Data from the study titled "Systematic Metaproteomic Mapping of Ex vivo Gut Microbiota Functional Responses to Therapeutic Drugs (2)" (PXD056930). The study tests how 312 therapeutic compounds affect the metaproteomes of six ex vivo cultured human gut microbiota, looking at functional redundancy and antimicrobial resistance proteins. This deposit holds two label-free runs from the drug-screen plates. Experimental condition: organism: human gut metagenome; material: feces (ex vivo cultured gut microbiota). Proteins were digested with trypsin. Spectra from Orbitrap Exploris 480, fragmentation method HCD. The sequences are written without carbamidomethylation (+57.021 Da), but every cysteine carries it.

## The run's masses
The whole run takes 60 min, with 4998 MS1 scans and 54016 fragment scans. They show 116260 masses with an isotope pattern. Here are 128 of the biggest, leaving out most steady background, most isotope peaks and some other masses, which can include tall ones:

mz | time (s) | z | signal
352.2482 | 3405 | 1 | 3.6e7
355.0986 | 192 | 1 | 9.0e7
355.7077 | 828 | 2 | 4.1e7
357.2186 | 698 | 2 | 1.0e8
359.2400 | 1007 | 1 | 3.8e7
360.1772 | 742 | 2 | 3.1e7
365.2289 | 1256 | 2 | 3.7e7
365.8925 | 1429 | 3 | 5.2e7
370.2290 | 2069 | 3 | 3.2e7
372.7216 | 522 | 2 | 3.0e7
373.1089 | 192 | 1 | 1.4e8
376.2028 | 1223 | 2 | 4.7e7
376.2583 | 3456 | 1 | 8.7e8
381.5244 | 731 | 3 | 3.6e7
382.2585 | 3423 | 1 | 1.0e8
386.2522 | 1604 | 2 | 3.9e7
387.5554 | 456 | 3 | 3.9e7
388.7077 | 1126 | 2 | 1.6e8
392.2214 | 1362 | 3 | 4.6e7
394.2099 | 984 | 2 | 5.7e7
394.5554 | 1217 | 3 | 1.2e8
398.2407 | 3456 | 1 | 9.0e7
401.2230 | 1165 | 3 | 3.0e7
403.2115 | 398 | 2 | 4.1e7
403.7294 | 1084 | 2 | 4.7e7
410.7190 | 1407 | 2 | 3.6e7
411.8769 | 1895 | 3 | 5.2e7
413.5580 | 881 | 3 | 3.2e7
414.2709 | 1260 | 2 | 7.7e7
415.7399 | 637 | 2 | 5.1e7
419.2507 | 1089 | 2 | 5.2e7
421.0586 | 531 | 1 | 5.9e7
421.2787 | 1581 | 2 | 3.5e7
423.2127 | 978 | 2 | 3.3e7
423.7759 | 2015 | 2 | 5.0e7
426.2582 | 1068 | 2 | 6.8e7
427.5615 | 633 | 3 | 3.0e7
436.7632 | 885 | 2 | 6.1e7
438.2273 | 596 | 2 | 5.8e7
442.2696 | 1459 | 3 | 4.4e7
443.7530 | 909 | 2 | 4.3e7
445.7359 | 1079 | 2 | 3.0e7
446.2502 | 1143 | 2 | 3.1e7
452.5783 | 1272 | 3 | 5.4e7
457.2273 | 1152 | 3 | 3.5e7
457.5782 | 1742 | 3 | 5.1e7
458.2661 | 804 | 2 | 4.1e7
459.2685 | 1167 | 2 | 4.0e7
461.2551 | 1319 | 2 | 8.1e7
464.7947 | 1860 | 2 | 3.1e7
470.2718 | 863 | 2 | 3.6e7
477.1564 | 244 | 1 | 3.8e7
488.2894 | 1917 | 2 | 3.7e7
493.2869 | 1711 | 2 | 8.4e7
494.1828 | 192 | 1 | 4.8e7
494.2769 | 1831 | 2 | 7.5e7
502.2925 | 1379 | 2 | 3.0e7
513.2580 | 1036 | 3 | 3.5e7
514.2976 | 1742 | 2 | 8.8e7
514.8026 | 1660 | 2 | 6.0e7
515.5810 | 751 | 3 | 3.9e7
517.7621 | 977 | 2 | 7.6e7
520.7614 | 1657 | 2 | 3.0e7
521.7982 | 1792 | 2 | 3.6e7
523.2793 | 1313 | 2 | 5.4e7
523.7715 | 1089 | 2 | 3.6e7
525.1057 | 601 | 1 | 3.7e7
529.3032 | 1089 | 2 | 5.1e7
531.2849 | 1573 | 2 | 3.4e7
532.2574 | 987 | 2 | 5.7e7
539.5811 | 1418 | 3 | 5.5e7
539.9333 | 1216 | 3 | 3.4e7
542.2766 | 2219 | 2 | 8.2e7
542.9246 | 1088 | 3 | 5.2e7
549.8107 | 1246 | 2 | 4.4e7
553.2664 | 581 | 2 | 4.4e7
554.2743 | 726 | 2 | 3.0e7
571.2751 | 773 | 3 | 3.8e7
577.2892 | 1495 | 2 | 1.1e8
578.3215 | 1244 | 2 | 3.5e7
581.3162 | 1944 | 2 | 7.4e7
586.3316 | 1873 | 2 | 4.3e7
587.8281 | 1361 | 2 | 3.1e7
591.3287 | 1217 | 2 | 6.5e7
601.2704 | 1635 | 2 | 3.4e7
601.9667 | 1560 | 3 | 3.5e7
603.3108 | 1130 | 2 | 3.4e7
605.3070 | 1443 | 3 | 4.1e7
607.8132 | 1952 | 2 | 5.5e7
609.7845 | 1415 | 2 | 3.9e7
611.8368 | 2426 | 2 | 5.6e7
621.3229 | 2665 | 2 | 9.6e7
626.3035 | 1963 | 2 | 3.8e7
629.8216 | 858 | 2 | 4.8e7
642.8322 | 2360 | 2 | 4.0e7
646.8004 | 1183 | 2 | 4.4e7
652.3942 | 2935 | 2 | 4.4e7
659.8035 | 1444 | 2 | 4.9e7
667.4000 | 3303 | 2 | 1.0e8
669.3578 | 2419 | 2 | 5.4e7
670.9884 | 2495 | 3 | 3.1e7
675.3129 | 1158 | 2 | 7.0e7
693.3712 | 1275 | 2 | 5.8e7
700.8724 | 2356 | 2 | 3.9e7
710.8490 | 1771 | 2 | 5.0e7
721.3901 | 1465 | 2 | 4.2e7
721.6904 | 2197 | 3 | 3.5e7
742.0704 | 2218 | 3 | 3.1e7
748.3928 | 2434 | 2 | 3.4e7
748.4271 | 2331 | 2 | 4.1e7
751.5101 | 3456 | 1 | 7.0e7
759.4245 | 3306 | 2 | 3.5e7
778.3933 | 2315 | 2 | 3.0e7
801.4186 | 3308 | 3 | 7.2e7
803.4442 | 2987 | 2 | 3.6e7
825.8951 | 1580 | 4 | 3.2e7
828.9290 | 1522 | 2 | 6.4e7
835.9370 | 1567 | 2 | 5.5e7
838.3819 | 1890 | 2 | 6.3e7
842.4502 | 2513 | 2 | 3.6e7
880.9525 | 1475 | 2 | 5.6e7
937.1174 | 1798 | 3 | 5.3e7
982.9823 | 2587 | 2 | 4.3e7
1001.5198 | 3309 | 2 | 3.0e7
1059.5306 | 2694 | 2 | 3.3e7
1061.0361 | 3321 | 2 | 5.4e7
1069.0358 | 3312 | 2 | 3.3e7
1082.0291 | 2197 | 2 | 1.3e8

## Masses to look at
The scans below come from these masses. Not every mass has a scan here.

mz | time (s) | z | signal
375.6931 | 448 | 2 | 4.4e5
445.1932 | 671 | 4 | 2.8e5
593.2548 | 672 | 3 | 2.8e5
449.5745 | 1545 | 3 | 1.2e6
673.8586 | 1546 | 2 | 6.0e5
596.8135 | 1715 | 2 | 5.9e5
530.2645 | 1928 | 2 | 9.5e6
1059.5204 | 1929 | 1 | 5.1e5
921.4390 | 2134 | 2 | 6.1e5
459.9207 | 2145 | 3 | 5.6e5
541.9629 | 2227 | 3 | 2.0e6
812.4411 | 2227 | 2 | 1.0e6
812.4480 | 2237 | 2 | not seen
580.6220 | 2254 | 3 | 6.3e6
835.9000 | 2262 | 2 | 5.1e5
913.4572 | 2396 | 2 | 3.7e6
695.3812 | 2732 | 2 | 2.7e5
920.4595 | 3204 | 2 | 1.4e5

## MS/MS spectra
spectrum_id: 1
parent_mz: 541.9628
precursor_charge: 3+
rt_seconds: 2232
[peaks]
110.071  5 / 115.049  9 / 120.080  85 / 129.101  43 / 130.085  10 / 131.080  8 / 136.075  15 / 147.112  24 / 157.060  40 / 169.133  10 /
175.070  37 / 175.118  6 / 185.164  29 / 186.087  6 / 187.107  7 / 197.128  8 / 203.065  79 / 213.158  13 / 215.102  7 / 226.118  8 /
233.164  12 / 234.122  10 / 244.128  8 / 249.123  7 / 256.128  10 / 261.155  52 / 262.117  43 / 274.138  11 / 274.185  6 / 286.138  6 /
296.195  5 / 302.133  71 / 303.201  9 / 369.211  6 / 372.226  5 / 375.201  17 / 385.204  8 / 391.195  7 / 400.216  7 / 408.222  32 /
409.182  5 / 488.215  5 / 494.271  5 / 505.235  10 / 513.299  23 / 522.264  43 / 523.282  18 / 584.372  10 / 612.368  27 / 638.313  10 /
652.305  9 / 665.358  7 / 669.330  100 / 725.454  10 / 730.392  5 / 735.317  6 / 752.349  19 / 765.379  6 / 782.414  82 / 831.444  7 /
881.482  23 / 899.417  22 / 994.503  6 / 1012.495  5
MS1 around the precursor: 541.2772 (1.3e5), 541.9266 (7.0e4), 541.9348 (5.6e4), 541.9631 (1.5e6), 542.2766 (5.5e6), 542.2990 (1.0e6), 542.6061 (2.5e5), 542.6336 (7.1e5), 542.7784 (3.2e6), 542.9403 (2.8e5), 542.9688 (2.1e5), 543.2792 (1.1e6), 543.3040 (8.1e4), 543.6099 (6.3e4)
Peak labels:
- y1, 147.11
- y3, 303.20
- y5, 523.28
- y6, 638.31
- y7, 752.35
- y8, 899.42
- y9, 1012.50
- b4, 400.22
- b5, 513.30
- b6, 612.37
- b7, 725.45
- y1-H2O, 129.10
- y1-NH3, 130.09
- y7-NH3, 735.32
- y9-H2O, 994.50
- a6, 584.37
- internal GDI, 286.14
- internal IFN, 375.20
- internal VGDI, 385.20
- immonium F, 120.08
- immonium Y, 136.08
Peptide: KVGDIVIFNDGYGVK, confident

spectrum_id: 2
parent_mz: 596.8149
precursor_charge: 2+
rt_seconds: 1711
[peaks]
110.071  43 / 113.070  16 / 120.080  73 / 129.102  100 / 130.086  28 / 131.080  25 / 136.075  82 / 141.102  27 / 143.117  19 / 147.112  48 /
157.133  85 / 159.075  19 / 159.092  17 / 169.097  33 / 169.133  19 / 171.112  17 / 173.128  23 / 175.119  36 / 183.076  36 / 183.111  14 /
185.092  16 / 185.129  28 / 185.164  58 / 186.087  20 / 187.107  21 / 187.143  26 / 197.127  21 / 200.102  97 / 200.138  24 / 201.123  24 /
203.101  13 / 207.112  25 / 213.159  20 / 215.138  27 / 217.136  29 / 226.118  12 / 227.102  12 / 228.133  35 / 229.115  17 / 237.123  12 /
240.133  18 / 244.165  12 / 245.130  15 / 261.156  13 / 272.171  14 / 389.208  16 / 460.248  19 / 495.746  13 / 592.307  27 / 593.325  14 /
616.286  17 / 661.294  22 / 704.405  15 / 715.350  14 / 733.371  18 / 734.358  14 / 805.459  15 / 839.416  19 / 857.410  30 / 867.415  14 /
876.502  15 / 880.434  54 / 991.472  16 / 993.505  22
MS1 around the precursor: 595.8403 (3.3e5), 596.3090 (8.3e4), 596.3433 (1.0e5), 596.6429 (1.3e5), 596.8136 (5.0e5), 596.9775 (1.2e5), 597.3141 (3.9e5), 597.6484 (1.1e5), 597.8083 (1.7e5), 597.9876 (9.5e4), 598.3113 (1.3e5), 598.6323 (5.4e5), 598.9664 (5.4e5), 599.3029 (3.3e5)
Peak labels:
- y1, 147.11
- y3, 389.21
- y7, 880.43
- y8, 993.51
- b2, 200.10
- b4, 460.25
- b6, 733.37
- y1-H2O, 129.10
- y1-NH3, 130.09
- b2-NH3, 183.08
- b6-H2O, 715.35
- immonium F, 120.08
Peptide: AQIFCIANQK, fairly confident

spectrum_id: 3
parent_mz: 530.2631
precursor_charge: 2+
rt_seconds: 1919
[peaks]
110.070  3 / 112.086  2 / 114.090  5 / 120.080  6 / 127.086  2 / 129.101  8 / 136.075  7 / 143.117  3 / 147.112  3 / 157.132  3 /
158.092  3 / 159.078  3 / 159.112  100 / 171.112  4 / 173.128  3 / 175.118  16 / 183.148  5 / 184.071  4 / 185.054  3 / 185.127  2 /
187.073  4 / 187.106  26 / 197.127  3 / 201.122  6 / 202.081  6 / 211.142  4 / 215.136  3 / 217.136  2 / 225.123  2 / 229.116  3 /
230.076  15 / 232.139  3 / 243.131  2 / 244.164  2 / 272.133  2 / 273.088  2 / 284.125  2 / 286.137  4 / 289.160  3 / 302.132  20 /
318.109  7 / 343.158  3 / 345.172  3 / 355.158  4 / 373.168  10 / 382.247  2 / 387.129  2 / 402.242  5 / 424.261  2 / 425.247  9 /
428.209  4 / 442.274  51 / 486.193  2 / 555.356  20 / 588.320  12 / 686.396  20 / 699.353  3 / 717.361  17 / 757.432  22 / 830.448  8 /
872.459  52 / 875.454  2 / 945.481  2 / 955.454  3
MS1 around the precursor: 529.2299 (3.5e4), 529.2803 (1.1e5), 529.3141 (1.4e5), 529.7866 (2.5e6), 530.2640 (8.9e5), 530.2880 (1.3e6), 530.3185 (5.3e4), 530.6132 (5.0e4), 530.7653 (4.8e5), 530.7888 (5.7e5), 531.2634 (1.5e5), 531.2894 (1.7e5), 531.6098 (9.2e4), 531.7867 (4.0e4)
Peak labels:
- y1, 175.12
- y2, 289.16
- y3, 402.24
- y4, 588.32
- y5, 717.36
- y6, 830.45
- y7, 945.48
- b2, 230.08
- b3, 343.16
- y1-NH3, 158.09
- y2-NH3, 272.13
- y5-H2O, 699.35
- a2, 202.08
- immonium R-NH3, 112.09
Peptide: NDIEWLNR, confident

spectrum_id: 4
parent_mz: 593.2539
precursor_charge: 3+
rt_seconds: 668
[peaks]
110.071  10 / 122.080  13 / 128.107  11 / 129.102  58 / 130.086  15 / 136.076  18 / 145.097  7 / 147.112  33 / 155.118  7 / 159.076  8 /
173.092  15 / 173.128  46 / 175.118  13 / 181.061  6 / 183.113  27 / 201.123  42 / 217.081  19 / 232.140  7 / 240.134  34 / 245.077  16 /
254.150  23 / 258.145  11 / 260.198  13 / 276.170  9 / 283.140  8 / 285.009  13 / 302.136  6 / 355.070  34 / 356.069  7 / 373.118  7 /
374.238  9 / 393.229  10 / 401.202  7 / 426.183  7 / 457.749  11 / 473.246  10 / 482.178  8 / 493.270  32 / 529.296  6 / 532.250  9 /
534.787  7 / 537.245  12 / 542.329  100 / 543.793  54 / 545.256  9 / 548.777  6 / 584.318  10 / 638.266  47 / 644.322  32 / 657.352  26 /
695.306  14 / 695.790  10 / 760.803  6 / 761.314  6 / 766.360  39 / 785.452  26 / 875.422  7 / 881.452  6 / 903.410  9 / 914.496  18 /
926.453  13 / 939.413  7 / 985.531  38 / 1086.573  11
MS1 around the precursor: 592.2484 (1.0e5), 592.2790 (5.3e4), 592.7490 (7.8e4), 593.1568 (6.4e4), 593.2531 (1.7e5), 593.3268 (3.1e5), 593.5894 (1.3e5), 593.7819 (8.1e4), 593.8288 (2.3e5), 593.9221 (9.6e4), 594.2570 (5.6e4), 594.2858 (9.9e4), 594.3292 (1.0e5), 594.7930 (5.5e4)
Peak labels:
- y1, 175.12
- y2, 232.14
- y6, 532.25
- y8, 766.36
- y9, 903.41
- y12 2+, 638.27
- y14 2+, 760.80
- b2, 159.08
- b3, 258.15
- b3-H2O, 240.13
- immonium H, 110.07
Peptide: GTVMNPCDHPHGGGEGR, confident

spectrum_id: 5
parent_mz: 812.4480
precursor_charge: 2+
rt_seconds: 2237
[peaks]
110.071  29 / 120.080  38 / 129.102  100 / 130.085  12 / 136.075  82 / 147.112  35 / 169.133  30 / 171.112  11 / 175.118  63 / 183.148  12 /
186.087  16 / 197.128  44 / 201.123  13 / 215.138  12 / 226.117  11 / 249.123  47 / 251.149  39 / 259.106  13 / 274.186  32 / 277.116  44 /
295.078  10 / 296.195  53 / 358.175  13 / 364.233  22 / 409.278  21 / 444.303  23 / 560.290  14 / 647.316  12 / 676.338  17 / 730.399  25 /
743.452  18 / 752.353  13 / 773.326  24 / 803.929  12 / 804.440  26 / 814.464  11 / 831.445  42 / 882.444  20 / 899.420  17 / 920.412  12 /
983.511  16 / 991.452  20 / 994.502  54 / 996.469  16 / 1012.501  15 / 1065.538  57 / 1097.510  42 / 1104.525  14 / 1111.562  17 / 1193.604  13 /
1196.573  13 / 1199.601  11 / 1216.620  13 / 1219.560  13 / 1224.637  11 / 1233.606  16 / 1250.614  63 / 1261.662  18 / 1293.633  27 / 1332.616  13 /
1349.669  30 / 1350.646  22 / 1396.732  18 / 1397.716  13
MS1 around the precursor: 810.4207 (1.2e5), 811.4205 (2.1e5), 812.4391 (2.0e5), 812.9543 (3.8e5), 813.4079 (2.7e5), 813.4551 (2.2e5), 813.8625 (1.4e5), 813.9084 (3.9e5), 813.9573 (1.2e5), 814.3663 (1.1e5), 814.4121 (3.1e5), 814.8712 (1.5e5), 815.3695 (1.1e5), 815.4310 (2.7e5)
Peak labels: -
Peptide: none found

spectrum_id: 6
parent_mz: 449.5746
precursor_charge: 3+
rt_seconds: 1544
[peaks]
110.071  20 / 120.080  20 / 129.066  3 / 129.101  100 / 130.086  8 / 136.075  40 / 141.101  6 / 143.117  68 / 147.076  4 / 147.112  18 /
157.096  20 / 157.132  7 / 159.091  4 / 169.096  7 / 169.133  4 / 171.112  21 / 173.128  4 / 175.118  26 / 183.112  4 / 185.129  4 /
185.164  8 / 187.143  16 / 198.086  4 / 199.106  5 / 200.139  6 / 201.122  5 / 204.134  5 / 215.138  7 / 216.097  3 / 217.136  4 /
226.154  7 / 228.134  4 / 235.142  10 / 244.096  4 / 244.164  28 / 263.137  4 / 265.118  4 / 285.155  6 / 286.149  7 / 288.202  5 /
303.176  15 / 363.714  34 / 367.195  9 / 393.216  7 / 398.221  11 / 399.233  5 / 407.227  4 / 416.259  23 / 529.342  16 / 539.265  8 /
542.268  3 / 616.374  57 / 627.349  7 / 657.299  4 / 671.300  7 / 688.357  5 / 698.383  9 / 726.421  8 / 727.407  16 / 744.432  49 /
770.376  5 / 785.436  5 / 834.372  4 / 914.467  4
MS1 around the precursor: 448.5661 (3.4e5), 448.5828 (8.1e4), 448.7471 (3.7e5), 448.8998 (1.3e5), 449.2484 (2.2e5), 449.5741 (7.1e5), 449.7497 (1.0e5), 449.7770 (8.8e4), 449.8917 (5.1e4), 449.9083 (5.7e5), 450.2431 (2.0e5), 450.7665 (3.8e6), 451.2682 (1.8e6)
Peak labels:
- y1, 147.11
- y2, 244.16
- y3, 407.23
- y6 2+, 393.22
- y7, 914.47
- y8 2+, 539.27
- b2, 171.11
- y1-H2O, 129.10
- y1-NH3, 130.09
- y2-H2O, 226.15
- a2, 143.12
- internal HQLY, 542.27
- immonium H, 110.07
- immonium Y, 136.08
Peptide: GLVYEHQLYPK, confident

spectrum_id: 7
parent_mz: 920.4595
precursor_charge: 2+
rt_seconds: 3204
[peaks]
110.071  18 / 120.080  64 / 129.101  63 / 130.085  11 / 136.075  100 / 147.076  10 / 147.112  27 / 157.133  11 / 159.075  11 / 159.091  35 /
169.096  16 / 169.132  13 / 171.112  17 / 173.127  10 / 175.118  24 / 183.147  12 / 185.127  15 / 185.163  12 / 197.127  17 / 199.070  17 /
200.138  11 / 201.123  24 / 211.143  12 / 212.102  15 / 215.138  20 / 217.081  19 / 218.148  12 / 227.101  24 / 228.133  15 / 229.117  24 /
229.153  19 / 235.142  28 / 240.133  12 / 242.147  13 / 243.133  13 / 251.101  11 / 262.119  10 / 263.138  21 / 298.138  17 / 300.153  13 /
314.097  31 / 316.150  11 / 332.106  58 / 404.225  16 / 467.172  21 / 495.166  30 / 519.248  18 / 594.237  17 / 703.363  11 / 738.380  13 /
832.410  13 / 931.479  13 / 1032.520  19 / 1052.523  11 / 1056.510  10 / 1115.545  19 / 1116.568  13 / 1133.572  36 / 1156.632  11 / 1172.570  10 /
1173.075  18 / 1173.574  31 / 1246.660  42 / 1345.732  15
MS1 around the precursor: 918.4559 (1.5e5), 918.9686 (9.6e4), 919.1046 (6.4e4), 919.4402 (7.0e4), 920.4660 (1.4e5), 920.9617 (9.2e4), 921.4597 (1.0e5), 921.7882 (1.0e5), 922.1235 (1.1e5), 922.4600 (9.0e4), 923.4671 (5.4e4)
Peak labels:
- y1, 147.11
- y2, 218.15
- y3, 404.23
- y4, 519.25
- y6, 703.36
- y7, 832.41
- y8, 931.48
- y9, 1032.52
- y10, 1133.57
- y11, 1246.66
- y12, 1345.73
- b2, 217.08
- b3, 332.11
- b4, 495.17
- b5, 594.24
- y1-H2O, 129.10
- y1-NH3, 130.09
- y2-H2O, 200.14
- y2-NH3, 201.12
- y10-H2O, 1115.55
- b2-H2O, 199.07
- b3-H2O, 314.10
- a4, 467.17
- internal LA-CO, 157.13
- internal LA, 185.13
- internal IT-H2O, 197.13
- internal IT, 215.14
- internal VE, 229.12
- internal YV-CO, 235.14
- internal EL, 243.13
- internal YV, 263.14
- internal LAD, 300.15
- immonium Y, 136.08
- immonium W, 159.09
Peptide: DTDYVITTVELADWAK, confident

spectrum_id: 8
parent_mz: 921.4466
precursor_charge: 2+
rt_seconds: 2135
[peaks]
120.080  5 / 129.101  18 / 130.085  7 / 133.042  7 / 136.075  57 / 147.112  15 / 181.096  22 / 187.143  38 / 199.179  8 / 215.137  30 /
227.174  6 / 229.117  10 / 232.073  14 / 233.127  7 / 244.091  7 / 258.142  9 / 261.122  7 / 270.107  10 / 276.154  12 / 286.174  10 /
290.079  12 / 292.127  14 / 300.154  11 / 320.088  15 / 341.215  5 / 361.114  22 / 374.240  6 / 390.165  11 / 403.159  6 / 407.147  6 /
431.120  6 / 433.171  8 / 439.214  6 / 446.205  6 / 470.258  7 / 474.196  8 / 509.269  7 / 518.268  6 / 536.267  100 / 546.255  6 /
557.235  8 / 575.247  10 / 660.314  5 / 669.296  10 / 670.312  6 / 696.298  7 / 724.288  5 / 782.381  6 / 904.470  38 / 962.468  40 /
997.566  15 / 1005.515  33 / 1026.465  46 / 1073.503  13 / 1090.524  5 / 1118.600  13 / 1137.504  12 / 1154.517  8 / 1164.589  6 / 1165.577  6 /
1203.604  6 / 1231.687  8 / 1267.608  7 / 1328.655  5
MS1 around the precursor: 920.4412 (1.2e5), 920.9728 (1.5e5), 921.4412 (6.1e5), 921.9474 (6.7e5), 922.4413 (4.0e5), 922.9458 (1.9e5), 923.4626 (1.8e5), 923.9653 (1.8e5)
Peak labels:
- y1, 147.11
- y2, 276.15
- y3, 439.21
- y4, 536.27
- y8, 904.47
- y9, 1005.52
- y10, 1118.60
- y11, 1231.69
- b2, 292.13
- b6, 724.29
- y1-H2O, 129.10
- y1-NH3, 130.09
- y2-H2O, 258.14
- a6, 696.30
- internal TPT, 300.15
- internal DGM[+15.9949], 320.09
- internal PYE, 390.17
- internal DGM[+15.9949]L, 433.17
- immonium Y, 136.08
Peptide: YQDGM[+15.9949]LITPTGIPYEK, fairly confident
Probable co-eluting peptide: TIACEIQPM[+15.9949]LCGSAFK/2 at m/z 921.44, with b2 215.14, b3 286.17, b4 446.21, y5 509.27, b5 575.25, y6 669.30, y7 782.38, y9 1026.47, y10 1154.52, y11 1267.61

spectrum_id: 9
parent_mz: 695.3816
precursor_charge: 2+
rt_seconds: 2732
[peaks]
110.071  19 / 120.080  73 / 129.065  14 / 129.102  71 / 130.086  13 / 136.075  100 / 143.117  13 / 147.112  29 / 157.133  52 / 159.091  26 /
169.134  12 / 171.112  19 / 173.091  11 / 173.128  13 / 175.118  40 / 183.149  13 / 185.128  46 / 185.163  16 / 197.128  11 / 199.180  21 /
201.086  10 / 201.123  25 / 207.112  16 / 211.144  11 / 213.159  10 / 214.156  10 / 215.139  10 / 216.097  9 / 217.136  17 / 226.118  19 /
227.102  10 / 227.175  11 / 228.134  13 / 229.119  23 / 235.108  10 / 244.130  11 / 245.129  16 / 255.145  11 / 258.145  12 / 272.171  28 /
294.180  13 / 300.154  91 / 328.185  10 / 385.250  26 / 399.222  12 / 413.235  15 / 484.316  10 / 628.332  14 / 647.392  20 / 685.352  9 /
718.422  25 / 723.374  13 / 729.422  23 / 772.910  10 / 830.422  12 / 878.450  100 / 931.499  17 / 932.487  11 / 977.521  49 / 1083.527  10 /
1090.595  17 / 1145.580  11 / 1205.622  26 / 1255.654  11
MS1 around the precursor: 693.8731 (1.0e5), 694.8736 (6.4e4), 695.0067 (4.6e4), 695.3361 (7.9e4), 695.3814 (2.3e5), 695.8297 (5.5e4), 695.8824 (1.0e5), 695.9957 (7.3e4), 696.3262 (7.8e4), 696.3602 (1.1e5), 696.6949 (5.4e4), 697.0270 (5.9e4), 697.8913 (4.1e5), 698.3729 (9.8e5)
Peak labels:
- y1, 175.12
- y2, 272.17
- y3, 385.25
- y4, 484.32
- y5, 647.39
- y6, 718.42
- y7, 878.45
- y8, 977.52
- y9, 1090.60
- y10, 1205.62
- b2, 185.13
- b3, 300.15
- b4, 413.24
- y2-NH3, 255.15
- a2, 157.13
- internal LP-CO, 183.15
- internal LV-CO, 185.16
- internal LD-CO, 201.12
- internal AY-CO, 207.11
- internal LP, 211.14
- internal LV, 213.16
- internal LD, 229.12
- internal AY, 235.11
- internal DLV, 328.19
- immonium Y, 136.08
Peptide: ALDLVCAYVLPR, confident

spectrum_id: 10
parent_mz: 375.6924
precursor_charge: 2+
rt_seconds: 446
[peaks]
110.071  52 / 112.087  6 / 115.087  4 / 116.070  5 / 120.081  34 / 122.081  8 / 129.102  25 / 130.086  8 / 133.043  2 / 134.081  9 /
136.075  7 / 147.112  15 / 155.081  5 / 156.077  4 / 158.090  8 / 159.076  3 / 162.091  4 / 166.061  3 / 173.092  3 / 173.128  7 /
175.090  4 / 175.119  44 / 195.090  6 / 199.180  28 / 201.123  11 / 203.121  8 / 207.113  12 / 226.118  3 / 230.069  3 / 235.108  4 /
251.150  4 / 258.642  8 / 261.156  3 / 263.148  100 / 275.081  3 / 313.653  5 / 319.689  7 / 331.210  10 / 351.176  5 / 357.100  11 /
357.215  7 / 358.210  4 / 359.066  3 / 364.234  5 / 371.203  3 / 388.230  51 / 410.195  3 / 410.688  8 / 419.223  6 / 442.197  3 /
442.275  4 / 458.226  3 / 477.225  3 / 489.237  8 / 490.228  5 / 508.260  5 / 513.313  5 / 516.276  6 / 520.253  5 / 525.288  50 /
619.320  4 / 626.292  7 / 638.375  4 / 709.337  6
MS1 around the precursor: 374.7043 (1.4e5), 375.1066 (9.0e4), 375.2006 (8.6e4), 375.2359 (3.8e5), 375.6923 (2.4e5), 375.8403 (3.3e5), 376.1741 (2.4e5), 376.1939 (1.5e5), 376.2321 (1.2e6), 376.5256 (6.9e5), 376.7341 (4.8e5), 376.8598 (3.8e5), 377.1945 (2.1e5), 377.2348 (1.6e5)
Peak labels:
- y1, 147.11
- y2, 261.16
- y4, 419.22
- y5, 516.28
- y5 2+, 258.64
- b2, 235.11
- b5, 490.23
- y1-H2O, 129.10
- y1-NH3, 130.09
- a2, 207.11
- immonium F, 120.08
Peptide: FSPSANK, fairly confident

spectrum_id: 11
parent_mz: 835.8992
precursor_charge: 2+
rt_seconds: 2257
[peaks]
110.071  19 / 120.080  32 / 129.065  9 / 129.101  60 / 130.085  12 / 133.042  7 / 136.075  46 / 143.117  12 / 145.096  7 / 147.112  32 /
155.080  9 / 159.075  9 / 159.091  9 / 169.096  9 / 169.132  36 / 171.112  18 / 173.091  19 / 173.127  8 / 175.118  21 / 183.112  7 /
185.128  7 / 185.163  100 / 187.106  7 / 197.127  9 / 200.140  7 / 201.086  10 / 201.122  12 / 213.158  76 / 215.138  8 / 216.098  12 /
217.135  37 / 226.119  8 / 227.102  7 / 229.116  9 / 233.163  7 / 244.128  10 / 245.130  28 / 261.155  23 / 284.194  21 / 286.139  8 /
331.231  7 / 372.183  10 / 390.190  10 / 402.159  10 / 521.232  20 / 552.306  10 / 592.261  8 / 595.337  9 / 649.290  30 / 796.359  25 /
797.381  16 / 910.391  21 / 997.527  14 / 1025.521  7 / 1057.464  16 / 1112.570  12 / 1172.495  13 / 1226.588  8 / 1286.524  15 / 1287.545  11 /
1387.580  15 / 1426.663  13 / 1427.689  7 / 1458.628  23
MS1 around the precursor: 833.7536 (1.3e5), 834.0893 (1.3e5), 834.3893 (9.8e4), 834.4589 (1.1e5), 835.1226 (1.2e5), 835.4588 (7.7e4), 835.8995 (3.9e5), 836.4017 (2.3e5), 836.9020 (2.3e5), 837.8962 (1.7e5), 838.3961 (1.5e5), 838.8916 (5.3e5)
Peak labels:
- y1, 147.11
- y2, 261.16
- y3, 390.19
- y4, 521.23
- y5, 592.26
- y6, 649.29
- y7, 796.36
- y8, 910.39
- y9, 1057.46
- y10, 1172.50
- y11, 1286.52
- y12, 1387.58
- y13, 1458.63
- b2, 213.16
- b3, 284.19
- y1-H2O, 129.10
- y1-NH3, 130.09
- y2-NH3, 244.13
- y3-H2O, 372.18
- a2, 185.16
- internal GA, 129.07
- internal VA-CO, 143.12
- internal AT-CO, 145.10
- internal AT-H2O, 155.08
- internal VA, 171.11
- internal AT, 173.09
- internal TN, 216.10
- internal ATND, 402.16
- immonium F, 120.08
Peptide: IVATNDFNFGAMENK, confident

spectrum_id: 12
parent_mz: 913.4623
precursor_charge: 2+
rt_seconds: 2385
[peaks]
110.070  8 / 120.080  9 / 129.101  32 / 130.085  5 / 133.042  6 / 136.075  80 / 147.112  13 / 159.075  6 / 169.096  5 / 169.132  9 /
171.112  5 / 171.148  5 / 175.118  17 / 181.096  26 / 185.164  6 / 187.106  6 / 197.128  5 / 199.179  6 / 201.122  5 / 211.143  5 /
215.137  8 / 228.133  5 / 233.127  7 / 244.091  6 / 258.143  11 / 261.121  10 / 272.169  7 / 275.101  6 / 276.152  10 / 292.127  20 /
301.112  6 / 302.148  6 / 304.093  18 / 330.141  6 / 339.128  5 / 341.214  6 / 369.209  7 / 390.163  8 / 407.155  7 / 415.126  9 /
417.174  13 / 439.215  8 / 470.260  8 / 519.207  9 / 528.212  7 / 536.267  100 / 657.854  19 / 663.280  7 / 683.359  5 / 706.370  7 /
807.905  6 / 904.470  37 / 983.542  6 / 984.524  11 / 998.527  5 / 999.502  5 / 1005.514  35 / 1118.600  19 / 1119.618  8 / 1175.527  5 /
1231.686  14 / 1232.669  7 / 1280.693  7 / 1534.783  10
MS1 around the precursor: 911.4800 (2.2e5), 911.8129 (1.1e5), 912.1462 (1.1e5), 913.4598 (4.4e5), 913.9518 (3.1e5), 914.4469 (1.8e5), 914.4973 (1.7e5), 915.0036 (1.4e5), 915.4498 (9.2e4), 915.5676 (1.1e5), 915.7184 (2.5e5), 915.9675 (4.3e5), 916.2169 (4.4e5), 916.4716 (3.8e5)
Relative to scan 8, this peptide measures about 15.97 Da lighter. Recurring here: that scan's y1, y2, y3, y4, y8, y9, y10 and y11.
Peak labels:
- y1, 147.11
- y2, 276.15
- y3, 439.22
- y4, 536.27
- y6, 706.37
- y8, 904.47
- y9, 1005.51
- y10, 1118.60
- y11, 1231.69
- y14, 1534.78
- b2, 292.13
- b3, 407.16
- y1-H2O, 129.10
- y1-NH3, 130.09
- y2-H2O, 258.14
- b2-NH3, 275.10
- internal TG, 159.08
- internal GI, 171.11
- internal IT-H2O, 197.13
- internal IP, 211.14
- internal IT, 215.14
- internal PY-CO, 233.13
- internal QD, 244.09
- internal PY, 261.12
- internal QDG, 301.11
- internal GML, 302.15
- internal DGM, 304.09
- internal PTGI, 369.21
- internal PYE, 390.16
- internal DGML, 417.17
- immonium Y, 136.08
Peptide: YQDGMLITPTGIPYEK, fairly confident

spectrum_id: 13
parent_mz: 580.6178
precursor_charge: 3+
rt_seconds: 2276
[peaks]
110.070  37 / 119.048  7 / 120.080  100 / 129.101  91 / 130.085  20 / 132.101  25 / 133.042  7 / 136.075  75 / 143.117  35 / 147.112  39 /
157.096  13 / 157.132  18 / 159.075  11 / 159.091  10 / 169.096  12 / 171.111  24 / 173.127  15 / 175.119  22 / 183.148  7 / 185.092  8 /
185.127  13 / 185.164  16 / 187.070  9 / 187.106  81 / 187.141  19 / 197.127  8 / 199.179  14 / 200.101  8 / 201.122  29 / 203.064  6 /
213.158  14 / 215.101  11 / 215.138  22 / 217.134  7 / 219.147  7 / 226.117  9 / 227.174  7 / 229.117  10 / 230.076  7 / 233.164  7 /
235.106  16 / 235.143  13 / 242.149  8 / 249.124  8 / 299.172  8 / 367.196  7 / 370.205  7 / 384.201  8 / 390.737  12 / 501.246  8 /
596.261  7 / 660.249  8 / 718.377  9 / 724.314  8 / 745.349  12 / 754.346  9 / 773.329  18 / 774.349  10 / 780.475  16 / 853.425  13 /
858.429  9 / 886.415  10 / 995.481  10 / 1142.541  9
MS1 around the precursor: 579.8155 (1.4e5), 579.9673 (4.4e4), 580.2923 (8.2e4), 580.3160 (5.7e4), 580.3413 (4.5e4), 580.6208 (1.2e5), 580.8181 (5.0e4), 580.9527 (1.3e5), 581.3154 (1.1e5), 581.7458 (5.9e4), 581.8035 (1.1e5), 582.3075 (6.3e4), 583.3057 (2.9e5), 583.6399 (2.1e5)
Peak labels:
- y1, 147.11
- y3, 367.20
- y5, 596.26
- y6, 724.31
- y9, 995.48
- y10, 1142.54
- b2, 215.10
- b6, 745.35
- y1-H2O, 129.10
- y1-NH3, 130.09
- a2, 187.11
- internal FVH, 384.20
- immonium H, 110.07
- immonium F, 120.08
- immonium Y, 136.08
Peptide: DVFVHFSAIQNDGYK, fairly confident

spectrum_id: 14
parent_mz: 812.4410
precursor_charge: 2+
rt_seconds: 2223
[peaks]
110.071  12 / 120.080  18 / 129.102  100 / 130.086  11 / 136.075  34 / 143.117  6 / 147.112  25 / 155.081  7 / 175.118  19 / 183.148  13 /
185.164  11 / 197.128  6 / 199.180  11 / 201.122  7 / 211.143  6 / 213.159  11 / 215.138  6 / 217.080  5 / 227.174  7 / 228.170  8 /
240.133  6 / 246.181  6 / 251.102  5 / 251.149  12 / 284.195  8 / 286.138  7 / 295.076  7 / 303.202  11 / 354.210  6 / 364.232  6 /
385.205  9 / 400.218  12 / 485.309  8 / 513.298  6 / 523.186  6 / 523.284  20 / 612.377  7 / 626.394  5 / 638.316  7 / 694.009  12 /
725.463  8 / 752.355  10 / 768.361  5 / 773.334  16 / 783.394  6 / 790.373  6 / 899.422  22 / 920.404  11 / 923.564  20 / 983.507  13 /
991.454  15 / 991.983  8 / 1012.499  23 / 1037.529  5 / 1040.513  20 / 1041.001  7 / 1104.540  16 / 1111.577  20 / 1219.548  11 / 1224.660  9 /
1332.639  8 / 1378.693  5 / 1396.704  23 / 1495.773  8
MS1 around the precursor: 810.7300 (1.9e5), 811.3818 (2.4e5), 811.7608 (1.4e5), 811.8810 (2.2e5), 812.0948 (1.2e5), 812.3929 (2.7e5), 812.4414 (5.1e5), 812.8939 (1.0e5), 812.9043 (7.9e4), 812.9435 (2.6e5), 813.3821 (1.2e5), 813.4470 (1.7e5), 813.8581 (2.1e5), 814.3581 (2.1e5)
The same neutral mass as scan 1, at another charge and at about the same time. The peaks in common include scan 1's b6, y1, y3, y5, y6, y7, y8 and y9.
Peak labels:
- y1, 147.11
- y2, 246.18
- y3, 303.20
- y5, 523.28
- y6, 638.32
- y7, 752.36
- y8, 899.42
- y9, 1012.50
- y10, 1111.58
- y11, 1224.66
- y13, 1396.70
- y14, 1495.77
- b2, 228.17
- b4, 400.22
- b5, 513.30
- b6, 612.38
- b13, 1378.69
- y1-H2O, 129.10
- y1-NH3, 130.09
- b2-NH3, 211.14
- a5, 485.31
- internal GDI, 286.14
- internal VGDI, 385.21
- immonium F, 120.08
- immonium Y, 136.08
Peptide: KVGDIVIFNDGYGVK, confident

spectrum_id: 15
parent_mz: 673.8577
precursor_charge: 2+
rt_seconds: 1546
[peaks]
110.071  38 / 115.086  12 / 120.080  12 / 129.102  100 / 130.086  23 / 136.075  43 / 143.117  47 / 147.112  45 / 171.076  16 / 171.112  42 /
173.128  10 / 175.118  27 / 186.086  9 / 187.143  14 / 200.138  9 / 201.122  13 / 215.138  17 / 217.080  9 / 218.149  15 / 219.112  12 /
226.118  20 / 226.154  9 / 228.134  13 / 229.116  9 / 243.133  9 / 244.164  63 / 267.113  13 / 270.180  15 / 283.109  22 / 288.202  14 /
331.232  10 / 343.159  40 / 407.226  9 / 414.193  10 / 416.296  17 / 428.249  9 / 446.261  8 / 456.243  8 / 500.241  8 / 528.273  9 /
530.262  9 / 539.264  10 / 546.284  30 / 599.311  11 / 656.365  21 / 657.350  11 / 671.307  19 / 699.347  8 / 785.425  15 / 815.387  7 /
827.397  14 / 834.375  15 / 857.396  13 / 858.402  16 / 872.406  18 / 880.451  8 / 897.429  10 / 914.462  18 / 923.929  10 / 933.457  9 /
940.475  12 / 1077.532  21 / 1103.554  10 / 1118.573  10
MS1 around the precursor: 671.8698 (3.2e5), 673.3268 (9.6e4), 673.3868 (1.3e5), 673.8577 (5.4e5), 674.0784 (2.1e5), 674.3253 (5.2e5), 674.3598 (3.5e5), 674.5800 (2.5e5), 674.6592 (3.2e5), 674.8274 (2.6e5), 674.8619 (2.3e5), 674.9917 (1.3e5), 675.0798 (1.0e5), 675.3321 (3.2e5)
The same neutral mass as scan 6, at another charge and at about the same time. Shared peaks include that scan's b2, y1, y2, y3, y7 and y8 2+.
Peak labels:
- y1, 147.11
- y2, 244.16
- y3, 407.23
- y6, 785.43
- y7, 914.46
- y8, 1077.53
- y8 2+, 539.26
- b2, 171.11
- b3, 270.18
- b6, 699.35
- b7, 827.40
- b8, 940.48
- b9, 1103.55
- y1-H2O, 129.10
- y1-NH3, 130.09
- y2-H2O, 226.15
- y8-H2O 2+, 530.26
- a2, 143.12
- immonium H, 110.07
- immonium Y, 136.08
Peptide: GLVYEHQLYPK, confident

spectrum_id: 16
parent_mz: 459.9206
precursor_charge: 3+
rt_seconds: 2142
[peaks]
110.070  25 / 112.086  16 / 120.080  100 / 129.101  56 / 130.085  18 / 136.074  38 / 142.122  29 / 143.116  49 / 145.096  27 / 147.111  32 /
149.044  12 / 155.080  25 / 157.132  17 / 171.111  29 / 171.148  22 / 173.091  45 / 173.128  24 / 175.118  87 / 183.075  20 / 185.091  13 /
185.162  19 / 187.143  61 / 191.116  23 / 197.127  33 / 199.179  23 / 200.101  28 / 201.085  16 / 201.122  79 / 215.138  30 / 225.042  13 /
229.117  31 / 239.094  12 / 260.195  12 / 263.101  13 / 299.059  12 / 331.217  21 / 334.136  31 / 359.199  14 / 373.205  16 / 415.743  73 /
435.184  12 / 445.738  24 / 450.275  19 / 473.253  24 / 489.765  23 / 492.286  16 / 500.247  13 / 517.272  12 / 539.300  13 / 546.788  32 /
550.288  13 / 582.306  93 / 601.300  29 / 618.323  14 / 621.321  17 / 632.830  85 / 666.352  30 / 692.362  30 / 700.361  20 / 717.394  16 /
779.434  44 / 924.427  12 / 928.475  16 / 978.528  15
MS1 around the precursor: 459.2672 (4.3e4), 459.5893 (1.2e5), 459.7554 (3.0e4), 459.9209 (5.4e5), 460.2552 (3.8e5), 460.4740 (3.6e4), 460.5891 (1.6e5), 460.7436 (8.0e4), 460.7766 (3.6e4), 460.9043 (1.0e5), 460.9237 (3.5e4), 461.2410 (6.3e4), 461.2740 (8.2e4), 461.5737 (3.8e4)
Peak labels:
- y1, 175.12
- y2, 331.22
- y5, 618.32
- y6, 717.39
- y6 2+, 359.20
- y7 2+, 415.74
- y8 2+, 473.25
- y9 2+, 546.79
- y10 2+, 582.31
- y11 2+, 632.83
- b2, 215.14
- y4-NH3, 500.25
- y5-NH3, 601.30
- y6-NH3, 700.36
- y8-NH3, 928.48
- b2-H2O, 197.13
- a2, 187.14
- internal AFD, 334.14
- internal TAFD, 435.18
- immonium R-NH3, 112.09
- immonium F, 120.08
Peptide: ITAFDIVTGERR, confident

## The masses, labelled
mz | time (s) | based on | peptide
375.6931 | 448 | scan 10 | FSPSANK
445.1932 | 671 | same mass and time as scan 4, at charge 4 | GTVMNPCDHPHGGGEGR
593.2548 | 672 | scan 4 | GTVMNPCDHPHGGGEGR
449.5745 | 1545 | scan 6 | GLVYEHQLYPK
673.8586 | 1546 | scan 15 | GLVYEHQLYPK
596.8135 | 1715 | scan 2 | AQIFCIANQK
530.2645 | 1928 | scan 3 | NDIEWLNR
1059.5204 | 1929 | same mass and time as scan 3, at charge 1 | NDIEWLNR
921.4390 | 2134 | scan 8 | YQDGM[+15.9949]LITPTGIPYEK
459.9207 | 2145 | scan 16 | ITAFDIVTGERR
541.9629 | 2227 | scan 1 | KVGDIVIFNDGYGVK
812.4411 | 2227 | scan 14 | KVGDIVIFNDGYGVK
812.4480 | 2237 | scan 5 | unknown
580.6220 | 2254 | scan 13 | DVFVHFSAIQNDGYK
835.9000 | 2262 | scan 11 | IVATNDFNFGAMENK
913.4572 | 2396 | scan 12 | YQDGMLITPTGIPYEK
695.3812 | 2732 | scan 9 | ALDLVCAYVLPR
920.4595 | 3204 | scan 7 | DTDYVITTVELADWAK